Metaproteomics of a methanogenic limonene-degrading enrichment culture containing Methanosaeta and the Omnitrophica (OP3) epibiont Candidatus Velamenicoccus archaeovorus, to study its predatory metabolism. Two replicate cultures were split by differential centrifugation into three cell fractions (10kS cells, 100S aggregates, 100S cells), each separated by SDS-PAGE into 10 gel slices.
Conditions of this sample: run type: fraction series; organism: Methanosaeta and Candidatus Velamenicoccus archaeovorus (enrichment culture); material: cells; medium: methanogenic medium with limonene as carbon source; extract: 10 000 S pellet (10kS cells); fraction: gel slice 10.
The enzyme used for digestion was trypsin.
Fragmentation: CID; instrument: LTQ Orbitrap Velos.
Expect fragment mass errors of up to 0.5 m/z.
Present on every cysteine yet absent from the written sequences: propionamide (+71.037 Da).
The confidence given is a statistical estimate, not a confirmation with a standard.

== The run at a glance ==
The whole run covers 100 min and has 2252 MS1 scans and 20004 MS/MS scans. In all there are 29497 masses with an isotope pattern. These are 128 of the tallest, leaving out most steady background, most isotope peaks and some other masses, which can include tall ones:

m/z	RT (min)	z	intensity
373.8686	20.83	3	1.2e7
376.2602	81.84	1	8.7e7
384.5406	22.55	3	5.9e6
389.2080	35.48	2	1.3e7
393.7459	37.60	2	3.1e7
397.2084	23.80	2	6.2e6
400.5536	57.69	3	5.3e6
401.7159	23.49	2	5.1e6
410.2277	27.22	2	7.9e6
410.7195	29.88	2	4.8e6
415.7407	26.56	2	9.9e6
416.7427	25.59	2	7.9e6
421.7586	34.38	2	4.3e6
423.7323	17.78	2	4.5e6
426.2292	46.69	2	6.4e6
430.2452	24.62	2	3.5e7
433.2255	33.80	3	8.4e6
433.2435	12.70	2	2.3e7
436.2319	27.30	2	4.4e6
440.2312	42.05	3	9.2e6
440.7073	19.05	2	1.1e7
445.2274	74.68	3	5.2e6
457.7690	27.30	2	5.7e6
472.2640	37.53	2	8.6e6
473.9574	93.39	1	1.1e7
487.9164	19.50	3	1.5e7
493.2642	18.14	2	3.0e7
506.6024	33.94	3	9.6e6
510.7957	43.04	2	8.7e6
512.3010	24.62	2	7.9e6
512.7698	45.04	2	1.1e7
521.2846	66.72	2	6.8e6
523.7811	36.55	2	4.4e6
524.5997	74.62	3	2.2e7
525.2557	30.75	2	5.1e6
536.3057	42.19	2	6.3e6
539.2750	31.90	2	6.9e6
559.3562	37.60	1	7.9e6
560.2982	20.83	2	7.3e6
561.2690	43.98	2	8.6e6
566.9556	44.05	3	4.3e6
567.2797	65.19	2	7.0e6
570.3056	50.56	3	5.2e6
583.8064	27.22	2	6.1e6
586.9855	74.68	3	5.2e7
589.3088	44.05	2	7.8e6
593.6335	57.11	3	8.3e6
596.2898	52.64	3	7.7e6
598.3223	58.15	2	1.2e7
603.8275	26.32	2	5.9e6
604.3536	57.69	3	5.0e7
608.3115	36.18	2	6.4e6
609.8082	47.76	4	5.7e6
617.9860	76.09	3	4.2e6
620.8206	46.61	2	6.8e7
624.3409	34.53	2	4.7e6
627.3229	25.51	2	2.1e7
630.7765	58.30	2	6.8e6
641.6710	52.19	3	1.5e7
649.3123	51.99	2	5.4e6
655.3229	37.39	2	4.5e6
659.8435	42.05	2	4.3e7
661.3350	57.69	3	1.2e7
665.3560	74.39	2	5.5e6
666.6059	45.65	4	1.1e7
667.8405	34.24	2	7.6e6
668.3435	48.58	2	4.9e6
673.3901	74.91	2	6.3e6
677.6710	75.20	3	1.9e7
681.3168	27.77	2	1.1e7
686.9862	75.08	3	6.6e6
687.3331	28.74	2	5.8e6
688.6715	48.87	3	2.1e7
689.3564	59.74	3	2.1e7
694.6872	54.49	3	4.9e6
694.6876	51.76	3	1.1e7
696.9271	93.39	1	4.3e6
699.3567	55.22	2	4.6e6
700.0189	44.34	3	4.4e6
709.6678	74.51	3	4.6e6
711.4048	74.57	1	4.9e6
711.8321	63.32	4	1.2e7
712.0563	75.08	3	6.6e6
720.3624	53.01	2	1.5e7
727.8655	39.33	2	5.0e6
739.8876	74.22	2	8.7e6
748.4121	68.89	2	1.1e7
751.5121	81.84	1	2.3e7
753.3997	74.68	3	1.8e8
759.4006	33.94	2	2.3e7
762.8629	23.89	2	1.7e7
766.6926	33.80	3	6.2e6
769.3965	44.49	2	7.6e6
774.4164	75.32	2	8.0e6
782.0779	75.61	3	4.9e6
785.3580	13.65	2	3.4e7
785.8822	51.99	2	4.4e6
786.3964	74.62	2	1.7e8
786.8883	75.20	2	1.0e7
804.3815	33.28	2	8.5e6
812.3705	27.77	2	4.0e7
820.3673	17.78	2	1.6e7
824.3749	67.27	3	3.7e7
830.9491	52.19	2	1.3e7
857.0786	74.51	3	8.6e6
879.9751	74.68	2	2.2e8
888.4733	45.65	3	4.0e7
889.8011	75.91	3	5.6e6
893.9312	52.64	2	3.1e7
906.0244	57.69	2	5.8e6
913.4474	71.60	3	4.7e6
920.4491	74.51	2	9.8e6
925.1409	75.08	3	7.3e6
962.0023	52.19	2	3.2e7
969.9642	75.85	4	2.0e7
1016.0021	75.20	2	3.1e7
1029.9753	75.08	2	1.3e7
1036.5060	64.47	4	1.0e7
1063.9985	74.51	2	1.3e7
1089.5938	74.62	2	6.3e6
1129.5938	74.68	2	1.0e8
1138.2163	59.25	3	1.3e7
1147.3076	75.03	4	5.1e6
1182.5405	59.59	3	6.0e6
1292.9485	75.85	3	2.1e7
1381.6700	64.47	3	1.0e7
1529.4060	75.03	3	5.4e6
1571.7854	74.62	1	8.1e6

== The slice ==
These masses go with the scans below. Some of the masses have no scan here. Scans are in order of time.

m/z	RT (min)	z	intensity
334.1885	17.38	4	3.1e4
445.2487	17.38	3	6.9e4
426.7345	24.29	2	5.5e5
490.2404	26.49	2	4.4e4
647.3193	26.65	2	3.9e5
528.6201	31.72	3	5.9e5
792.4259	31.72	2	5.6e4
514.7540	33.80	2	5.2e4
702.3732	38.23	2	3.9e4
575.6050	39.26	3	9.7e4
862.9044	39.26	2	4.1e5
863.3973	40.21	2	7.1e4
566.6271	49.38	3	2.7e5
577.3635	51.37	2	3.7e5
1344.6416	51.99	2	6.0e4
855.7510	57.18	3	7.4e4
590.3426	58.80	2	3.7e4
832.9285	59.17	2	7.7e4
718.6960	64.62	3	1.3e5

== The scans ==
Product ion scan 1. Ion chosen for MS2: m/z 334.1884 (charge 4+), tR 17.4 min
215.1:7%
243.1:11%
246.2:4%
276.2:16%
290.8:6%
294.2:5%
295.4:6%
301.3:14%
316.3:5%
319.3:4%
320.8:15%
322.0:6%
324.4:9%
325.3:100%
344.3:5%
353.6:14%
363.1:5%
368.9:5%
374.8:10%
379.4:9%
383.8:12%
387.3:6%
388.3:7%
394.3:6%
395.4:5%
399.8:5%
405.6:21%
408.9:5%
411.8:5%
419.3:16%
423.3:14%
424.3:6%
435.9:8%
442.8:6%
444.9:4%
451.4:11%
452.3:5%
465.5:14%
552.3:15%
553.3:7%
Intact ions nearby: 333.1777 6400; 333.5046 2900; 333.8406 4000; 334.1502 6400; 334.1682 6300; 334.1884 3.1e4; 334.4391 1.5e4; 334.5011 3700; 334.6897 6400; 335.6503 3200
Top candidate: TKSEIKELETR
Probability: 0.95
Interpreted peaks: 276.2 -> y2 | 324.4 -> y5^2 | 444.9 -> y7^2 | 465.5 -> b8^2 | 379.4 -> y6-H2O^2

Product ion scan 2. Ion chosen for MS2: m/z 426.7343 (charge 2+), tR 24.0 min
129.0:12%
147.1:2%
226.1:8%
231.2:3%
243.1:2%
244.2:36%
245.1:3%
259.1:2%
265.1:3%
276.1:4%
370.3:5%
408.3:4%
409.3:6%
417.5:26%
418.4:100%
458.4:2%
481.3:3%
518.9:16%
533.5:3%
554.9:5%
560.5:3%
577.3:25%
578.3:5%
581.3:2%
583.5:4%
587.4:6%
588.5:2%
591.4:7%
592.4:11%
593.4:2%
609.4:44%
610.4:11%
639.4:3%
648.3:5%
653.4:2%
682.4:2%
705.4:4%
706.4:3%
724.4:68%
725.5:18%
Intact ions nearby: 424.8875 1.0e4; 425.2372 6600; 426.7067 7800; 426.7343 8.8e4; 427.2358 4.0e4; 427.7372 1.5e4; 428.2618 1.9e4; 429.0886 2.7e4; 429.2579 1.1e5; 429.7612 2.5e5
Top candidate: KFGFEPK
Probability: 0.65
Interpreted peaks: 147.1 -> y1 | 244.2 -> y2 | 577.3 -> y5 | 724.4 -> y6 | 276.1 -> b2 | 609.4 -> b5 | 129.0 -> y1-H2O | 226.1 -> y2-H2O | 259.1 -> b2-NH3 | 591.4 -> b5-H2O | 592.4 -> b5-NH3 | 581.3 -> a5 | 417.5 -> precursor-H2O^2 | 578.3 -> y5+i | 593.4 -> b5-NH3+i | 610.4 -> b5+i | 725.5 -> y6+i

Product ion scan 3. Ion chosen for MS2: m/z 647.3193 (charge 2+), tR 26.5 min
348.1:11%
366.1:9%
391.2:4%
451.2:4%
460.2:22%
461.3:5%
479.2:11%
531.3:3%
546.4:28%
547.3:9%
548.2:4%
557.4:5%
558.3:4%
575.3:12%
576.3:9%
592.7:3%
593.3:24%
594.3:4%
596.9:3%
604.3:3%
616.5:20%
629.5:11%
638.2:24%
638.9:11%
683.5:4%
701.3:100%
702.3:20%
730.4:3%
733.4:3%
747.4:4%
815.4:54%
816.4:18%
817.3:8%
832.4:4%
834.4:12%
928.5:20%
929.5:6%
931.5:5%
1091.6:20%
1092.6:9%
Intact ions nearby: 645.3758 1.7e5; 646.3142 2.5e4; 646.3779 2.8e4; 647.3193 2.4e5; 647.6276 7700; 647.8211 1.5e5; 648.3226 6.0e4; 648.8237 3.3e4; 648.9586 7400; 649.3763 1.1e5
Top candidate: TTYLNPGSPTDK
Probability: 0.99
Interpreted peaks: 460.2 -> y4 | 547.3 -> y5 | 604.3 -> y6 | 701.3 -> y7 | 815.4 -> y8 | 928.5 -> y9 | 1091.6 -> y10 | 546.4 -> y10^2 | 596.9 -> y11^2 | 366.1 -> b3 | 479.2 -> b4 | 593.3 -> b5 | 747.4 -> b7 | 834.4 -> b8 | 931.5 -> b9 | 683.5 -> y7-H2O | 348.1 -> b3-H2O | 575.3 -> b5-H2O | 730.4 -> b7-NH3 | 451.2 -> a4 | 638.2 -> precursor-H2O^2 | 548.2 -> y5+i | 594.3 -> b5+i | 702.3 -> y7+i | 929.5 -> y9+i | 1092.6 -> y10+i

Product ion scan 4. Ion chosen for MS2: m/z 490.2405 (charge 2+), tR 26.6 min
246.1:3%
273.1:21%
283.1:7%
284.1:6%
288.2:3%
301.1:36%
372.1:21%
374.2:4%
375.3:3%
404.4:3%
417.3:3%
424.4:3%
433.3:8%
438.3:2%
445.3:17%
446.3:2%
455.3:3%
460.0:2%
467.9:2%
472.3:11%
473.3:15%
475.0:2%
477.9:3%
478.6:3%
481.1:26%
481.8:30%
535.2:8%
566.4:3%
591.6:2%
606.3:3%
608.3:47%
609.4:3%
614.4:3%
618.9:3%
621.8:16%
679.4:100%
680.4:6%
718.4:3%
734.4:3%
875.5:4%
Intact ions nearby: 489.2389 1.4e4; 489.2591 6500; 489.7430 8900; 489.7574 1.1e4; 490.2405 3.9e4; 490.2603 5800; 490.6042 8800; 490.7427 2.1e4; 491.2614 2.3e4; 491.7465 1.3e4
Top candidate: NWAYAQAR
Probability: 0.99
Interpreted peaks: 246.1 -> y2 | 374.2 -> y3 | 445.3 -> y4 | 608.3 -> y5 | 679.4 -> y6 | 433.3 -> y7^2 | 301.1 -> b2 | 372.1 -> b3 | 535.2 -> b4 | 606.3 -> b5 | 734.4 -> b6 | 283.1 -> b2-H2O | 273.1 -> a2 | 481.1 -> precursor-H2O^2 | 446.3 -> y4+i | 609.4 -> y5+i | 680.4 -> y6+i

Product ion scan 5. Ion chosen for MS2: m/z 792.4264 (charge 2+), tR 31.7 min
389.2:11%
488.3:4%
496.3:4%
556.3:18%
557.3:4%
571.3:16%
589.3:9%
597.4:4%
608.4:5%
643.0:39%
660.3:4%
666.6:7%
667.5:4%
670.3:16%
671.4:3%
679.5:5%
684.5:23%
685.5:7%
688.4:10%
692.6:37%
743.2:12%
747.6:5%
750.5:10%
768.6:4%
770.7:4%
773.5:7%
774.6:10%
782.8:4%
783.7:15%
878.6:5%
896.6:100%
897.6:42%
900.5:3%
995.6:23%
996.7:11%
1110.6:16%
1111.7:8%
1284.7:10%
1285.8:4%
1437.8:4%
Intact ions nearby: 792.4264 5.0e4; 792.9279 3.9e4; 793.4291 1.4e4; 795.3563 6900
Top candidate: VTVCDVPDKPGIAAK
Probability: 0.99
Interpreted peaks: 556.3 -> y6 | 684.5 -> y7 | 896.6 -> y9 | 995.6 -> y10 | 1110.6 -> y11 | 1284.7 -> y12 | 643.0 -> y12^2 | 692.6 -> y13^2 | 743.2 -> y14^2 | 589.3 -> b5 | 688.4 -> b6 | 900.5 -> b8 | 1437.8 -> b14 | 666.6 -> y7-H2O | 878.6 -> y9-H2O | 571.3 -> b5-H2O | 670.3 -> b6-H2O | 660.3 -> a6 | 783.7 -> precursor-H2O^2 | 557.3 -> y6+i | 671.4 -> b6-H2O+i | 685.5 -> y7+i | 897.6 -> y9+i | 996.7 -> y10+i | 1111.7 -> y11+i | 1285.8 -> y12+i

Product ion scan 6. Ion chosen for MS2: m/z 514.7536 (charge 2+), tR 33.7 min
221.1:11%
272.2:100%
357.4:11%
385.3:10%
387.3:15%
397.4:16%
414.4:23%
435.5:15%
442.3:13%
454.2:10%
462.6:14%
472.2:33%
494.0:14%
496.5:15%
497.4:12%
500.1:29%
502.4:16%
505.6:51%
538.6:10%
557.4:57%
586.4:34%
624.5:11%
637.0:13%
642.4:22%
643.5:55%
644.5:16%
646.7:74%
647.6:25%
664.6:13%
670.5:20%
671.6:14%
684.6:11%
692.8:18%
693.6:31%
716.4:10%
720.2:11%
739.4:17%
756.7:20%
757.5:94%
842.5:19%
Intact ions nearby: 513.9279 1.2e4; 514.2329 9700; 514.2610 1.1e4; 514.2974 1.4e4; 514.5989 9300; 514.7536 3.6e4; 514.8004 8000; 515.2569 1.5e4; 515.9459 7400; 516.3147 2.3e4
Top candidate: GEGDLGLDPR
Probability: 0.99
Interpreted peaks: 272.2 -> y2 | 387.3 -> y3 | 557.4 -> y5 | 670.5 -> y6 | 842.5 -> y8 | 472.2 -> b5 | 642.4 -> b7 | 757.5 -> b8 | 454.2 -> b5-H2O | 624.5 -> b7-H2O | 739.4 -> b8-H2O | 505.6 -> precursor-H2O^2

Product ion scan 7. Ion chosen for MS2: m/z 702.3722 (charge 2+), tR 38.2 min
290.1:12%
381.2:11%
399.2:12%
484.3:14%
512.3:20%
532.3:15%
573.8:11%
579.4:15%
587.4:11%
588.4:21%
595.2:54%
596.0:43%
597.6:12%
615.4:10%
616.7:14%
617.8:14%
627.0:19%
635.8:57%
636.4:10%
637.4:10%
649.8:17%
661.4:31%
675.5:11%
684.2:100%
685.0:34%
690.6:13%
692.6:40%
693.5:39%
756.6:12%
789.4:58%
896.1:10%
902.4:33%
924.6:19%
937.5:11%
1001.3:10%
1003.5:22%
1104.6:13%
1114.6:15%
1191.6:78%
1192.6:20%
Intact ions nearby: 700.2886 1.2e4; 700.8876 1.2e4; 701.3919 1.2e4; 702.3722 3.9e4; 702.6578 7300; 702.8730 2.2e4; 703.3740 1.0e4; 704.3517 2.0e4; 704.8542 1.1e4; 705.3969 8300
Top candidate: IVSTTIQEEIRD
Probability: 0.99
Interpreted peaks: 290.1 -> y2 | 532.3 -> y4 | 661.4 -> y5 | 789.4 -> y6 | 902.4 -> y7 | 1003.5 -> y8 | 1104.6 -> y9 | 1191.6 -> y10 | 615.4 -> b6 | 1114.6 -> b10 | 635.8 -> b11^2 | 484.3 -> b5-H2O | 587.4 -> a6 or y10-H2O^2 | 1192.6 -> y10+i

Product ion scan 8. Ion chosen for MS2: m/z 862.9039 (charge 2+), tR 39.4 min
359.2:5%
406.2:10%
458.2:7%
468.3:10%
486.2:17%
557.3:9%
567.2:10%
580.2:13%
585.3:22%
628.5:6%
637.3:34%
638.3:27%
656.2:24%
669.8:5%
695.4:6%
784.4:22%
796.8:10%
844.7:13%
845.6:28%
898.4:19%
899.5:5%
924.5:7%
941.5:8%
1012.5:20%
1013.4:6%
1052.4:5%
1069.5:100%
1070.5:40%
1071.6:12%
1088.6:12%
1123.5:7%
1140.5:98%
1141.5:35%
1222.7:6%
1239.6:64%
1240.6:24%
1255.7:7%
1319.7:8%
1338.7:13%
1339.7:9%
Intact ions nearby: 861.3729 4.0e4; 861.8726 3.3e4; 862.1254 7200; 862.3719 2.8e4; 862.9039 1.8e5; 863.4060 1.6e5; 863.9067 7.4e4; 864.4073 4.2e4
Top candidate: TGDIVVAGNNFGCGSSR
Probability: 0.99
Interpreted peaks: 406.2 -> y4 | 580.2 -> y5 | 637.3 -> y6 | 784.4 -> y7 | 898.4 -> y8 | 1012.5 -> y9 | 1069.5 -> y10 | 1140.5 -> y11 | 1239.6 -> y12 | 1338.7 -> y13 | 669.8 -> y13^2 | 486.2 -> b5 | 585.3 -> b6 | 656.2 -> b7 | 941.5 -> b10 | 1088.6 -> b11 | 1319.7 -> b13 | 1052.4 -> y10-NH3 | 1123.5 -> y11-NH3 | 468.3 -> b5-H2O | 567.2 -> b6-H2O | 695.4 -> b8-H2O | 924.5 -> b10-NH3 | 359.2 -> a4 | 458.2 -> a5 | 557.3 -> a6 | 628.5 -> a7 | 899.5 -> y8+i | 1013.4 -> y9+i | 1070.5 -> y10+i | 1141.5 -> y11+i | 1240.6 -> y12+i | 1339.7 -> y13+i

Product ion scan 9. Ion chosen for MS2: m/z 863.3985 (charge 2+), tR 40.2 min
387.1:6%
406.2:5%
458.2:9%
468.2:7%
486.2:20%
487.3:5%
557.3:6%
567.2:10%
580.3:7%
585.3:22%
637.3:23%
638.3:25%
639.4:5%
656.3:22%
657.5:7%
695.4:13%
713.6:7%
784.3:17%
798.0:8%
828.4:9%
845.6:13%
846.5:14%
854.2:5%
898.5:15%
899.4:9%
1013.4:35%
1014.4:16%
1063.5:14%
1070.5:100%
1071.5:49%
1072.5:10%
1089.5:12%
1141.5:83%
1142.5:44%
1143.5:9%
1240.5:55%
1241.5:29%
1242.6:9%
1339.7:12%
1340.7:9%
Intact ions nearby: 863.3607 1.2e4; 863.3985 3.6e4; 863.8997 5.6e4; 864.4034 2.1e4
Relative to scan 8, the neutral mass is about 0.99 Da heavier. Recurring here: that scan's b5, b6, b7, y4, y5, y6, y7 and y8.
Top candidate: TGDIVVAGN[Deamidated]NFGCGSSR
Probability: 0.95
Interpreted peaks: 406.2 -> y4 | 580.3 -> y5 | 637.3 -> y6 | 784.3 -> y7 | 898.5 -> y8 | 1013.4 -> y9 | 1070.5 -> y10 | 1141.5 -> y11 | 1240.5 -> y12 | 1339.7 -> y13 | 387.1 -> b4 | 486.2 -> b5 | 585.3 -> b6 | 656.3 -> b7 | 713.6 -> b8 | 828.4 -> b9 | 1089.5 -> b11 | 468.2 -> b5-H2O | 567.2 -> b6-H2O | 638.3 -> b7-H2O | 695.4 -> b8-H2O | 458.2 -> a5 | 557.3 -> a6 | 487.3 -> b5+i | 657.5 -> b7+i | 899.4 -> y8+i | 1014.4 -> y9+i | 1071.5 -> y10+i | 1142.5 -> y11+i | 1241.5 -> y12+i | 1340.7 -> y13+i

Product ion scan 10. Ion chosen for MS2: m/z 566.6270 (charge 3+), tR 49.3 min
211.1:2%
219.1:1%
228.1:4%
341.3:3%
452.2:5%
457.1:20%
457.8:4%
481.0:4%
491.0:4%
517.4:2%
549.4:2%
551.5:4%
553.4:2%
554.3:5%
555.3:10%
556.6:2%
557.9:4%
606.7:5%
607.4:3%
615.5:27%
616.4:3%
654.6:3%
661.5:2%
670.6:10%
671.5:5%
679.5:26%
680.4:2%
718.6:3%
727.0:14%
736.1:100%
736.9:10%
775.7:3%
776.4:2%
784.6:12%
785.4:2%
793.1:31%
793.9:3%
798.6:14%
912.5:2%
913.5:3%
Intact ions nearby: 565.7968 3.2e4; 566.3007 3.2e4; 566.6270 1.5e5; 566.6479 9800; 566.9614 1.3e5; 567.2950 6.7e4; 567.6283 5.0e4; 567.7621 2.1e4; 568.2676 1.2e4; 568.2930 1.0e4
Top candidate: LNLQQEMAYQFGKK
Probability: 0.99
Interpreted peaks: 607.4 -> y5 | 551.5 -> y9^2 | 615.5 -> y10^2 | 679.5 -> y11^2 | 736.1 -> y12^2 | 793.1 -> y13^2 | 228.1 -> b2 | 341.3 -> b3 | 776.4 -> b13^2 | 727.0 -> y12-H2O^2 | 452.2 -> b4-NH3 | 670.6 -> y11-H2O^2 or y11-NH3^2

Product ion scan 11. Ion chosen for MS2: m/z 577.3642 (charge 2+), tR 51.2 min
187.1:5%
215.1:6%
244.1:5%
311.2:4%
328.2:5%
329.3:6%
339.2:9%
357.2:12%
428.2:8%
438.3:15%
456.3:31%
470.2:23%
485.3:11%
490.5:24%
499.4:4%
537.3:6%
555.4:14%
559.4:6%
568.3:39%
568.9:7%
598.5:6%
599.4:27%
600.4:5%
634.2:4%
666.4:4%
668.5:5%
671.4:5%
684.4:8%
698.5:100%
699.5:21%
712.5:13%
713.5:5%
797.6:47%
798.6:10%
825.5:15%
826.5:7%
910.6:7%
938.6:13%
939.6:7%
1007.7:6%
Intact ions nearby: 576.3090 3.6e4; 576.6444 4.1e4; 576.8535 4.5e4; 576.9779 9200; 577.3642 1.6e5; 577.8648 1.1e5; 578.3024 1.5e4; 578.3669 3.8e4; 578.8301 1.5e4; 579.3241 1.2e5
Top candidate: VGSLVVEPLLK
Probability: 0.99
Interpreted peaks: 470.2 -> y4 | 599.4 -> y5 | 698.5 -> y6 | 797.6 -> y7 | 910.6 -> y8 | 499.4 -> y9^2 | 244.1 -> b3 | 357.2 -> b4 | 456.3 -> b5 | 555.4 -> b6 | 684.4 -> b7 | 1007.7 -> b10 | 490.5 -> y9-H2O^2 | 339.2 -> b4-H2O | 438.3 -> b5-H2O | 537.3 -> b6-H2O | 666.4 -> b7-H2O | 329.3 -> a4 | 568.3 -> precursor-H2O^2 | 600.4 -> y5+i | 699.5 -> y6+i | 798.6 -> y7+i

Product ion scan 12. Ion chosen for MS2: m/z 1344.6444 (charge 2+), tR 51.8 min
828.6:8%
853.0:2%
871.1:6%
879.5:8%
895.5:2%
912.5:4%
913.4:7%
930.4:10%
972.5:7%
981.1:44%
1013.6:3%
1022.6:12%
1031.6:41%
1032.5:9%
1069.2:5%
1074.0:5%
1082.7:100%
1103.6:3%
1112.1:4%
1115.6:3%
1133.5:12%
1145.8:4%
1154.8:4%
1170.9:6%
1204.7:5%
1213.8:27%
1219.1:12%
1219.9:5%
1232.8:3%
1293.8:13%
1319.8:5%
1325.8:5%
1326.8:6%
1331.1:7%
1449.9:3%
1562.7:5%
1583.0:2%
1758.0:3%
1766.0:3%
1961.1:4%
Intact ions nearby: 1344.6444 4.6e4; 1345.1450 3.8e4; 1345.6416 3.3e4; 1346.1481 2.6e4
Top candidate: unknown

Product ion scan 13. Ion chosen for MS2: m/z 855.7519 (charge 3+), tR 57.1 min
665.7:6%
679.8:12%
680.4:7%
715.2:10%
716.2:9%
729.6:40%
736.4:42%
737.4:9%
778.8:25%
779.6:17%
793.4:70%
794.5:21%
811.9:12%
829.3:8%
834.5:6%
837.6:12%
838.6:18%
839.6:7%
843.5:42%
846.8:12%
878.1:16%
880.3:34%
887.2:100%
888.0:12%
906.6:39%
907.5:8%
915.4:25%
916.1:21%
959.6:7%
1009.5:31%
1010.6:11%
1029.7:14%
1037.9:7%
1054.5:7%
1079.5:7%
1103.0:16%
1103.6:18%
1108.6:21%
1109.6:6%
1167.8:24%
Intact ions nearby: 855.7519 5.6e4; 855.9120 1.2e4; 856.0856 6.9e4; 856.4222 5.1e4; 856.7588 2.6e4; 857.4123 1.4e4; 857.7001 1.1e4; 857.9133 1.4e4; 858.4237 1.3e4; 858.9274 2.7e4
Top candidate: VVDRFVADAQEAGVVESGPMFEGR
Probability: 0.90
Interpreted peaks: 736.4 -> y6 | 793.4 -> y7 | 880.3 -> y8 | 1009.5 -> y9 | 1108.6 -> y10 | 679.8 -> b13^2 | 729.6 -> b14^2 | 843.5 -> b16^2 | 887.2 -> b17^2 | 915.4 -> b18^2 | 1029.7 -> b20^2 | 1103.0 -> b21^2 | 1167.8 -> b22^2 | 834.5 -> b16-H2O^2 | 878.1 -> b17-H2O^2 | 906.6 -> b18-H2O^2 | 737.4 -> y6+i | 794.5 -> y7+i | 1010.6 -> y9+i | 1109.6 -> y10+i

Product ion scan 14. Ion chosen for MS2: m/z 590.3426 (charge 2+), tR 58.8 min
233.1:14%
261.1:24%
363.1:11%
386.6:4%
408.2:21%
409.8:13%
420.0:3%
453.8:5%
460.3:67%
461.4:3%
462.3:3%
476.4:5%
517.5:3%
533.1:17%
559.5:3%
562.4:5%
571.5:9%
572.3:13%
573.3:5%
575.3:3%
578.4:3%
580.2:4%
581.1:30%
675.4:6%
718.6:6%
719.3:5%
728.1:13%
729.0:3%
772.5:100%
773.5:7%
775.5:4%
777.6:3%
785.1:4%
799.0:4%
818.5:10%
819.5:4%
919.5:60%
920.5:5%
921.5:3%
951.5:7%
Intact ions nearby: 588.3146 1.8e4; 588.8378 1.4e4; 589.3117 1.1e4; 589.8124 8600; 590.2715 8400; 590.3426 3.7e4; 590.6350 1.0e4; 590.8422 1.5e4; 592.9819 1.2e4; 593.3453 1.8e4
Top candidate: IFFPGSSALLK
Probability: 0.95
Interpreted peaks: 675.4 -> y7 | 772.5 -> y8 | 919.5 -> y9 | 460.3 -> y9^2 | 261.1 -> b2 | 408.2 -> b3 | 562.4 -> b5 | 920.5 -> b9 | 233.1 -> a2 | 581.1 -> precursor-H2O^2 | 773.5 -> y8+i | 921.5 -> b9+i

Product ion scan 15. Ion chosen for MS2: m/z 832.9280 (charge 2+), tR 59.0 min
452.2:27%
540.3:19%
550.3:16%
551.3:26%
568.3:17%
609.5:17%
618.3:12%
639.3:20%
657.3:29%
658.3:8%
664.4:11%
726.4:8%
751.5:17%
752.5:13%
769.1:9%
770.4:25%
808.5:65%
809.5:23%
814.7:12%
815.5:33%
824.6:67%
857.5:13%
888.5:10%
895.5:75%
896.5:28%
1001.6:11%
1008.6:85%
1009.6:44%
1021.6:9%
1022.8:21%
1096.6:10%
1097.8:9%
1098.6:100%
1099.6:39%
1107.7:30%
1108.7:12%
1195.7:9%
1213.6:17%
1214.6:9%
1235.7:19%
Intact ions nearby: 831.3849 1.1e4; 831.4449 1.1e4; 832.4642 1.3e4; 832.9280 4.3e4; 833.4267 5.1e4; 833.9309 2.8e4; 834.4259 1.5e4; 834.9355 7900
Top candidate: EEADLVLSGSLVNYR
Probability: 0.99
Interpreted peaks: 452.2 -> y3 | 551.3 -> y4 | 664.4 -> y5 | 751.5 -> y6 | 808.5 -> y7 | 895.5 -> y8 | 1008.6 -> y9 | 1107.7 -> y10 | 657.3 -> b6 | 770.4 -> b7 | 857.5 -> b8 | 1001.6 -> b10 | 1213.6 -> b12 | 540.3 -> b5-H2O | 639.3 -> b6-H2O | 1096.6 -> b11-H2O | 1195.7 -> b12-H2O | 658.3 -> b6+i | 809.5 -> y7+i | 896.5 -> y8+i | 1009.6 -> y9+i | 1108.7 -> y10+i | 1214.6 -> b12+i

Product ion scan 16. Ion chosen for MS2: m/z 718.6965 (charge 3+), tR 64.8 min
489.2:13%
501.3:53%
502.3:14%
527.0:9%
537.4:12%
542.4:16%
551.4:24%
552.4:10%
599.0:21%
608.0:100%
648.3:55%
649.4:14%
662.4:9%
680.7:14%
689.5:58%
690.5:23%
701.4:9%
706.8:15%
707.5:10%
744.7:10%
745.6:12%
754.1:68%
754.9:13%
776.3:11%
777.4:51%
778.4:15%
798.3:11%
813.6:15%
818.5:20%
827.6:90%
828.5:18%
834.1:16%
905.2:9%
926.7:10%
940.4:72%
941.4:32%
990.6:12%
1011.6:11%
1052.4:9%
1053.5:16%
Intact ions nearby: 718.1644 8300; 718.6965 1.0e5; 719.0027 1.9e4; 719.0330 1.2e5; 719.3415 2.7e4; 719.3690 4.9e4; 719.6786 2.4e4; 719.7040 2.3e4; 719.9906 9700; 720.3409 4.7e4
Top candidate: QFRPAVDTWLYEFPAGTR
Probability: 0.90
Interpreted peaks: 501.3 -> y5 | 648.3 -> y6 | 777.4 -> y7 | 940.4 -> y8 | 1053.5 -> y9 | 813.6 -> y14^2 | 551.4 -> b9^2 | 608.0 -> b10^2 | 689.5 -> b11^2 | 754.1 -> b12^2 | 827.6 -> b13^2 | 990.6 -> b17^2 | 542.4 -> b9-H2O^2 | 599.0 -> b10-H2O^2 | 818.5 -> b13-H2O^2 | 502.3 -> y5+i | 649.4 -> y6+i | 778.4 -> y7+i | 941.4 -> y8+i

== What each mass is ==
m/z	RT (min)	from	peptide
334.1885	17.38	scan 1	TKSEIKELETR
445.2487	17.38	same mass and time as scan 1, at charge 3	TKSEIKELETR
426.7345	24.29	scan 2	KFGFEPK (uncertain)
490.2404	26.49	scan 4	NWAYAQAR
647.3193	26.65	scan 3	TTYLNPGSPTDK
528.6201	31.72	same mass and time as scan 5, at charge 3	VTVCDVPDKPGIAAK
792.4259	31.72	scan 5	VTVCDVPDKPGIAAK
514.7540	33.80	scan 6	GEGDLGLDPR
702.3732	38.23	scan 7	IVSTTIQEEIRD
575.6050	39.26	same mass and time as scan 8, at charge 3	TGDIVVAGNNFGCGSSR
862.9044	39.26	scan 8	TGDIVVAGNNFGCGSSR
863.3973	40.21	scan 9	TGDIVVAGN[Deamidated]NFGCGSSR
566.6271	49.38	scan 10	LNLQQEMAYQFGKK
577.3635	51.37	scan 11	VGSLVVEPLLK
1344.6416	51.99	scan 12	unlabelled
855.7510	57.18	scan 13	VVDRFVADAQEAGVVESGPMFEGR
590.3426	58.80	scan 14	IFFPGSSALLK
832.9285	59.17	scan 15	EEADLVLSGSLVNYR
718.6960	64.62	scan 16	QFRPAVDTWLYEFPAGTR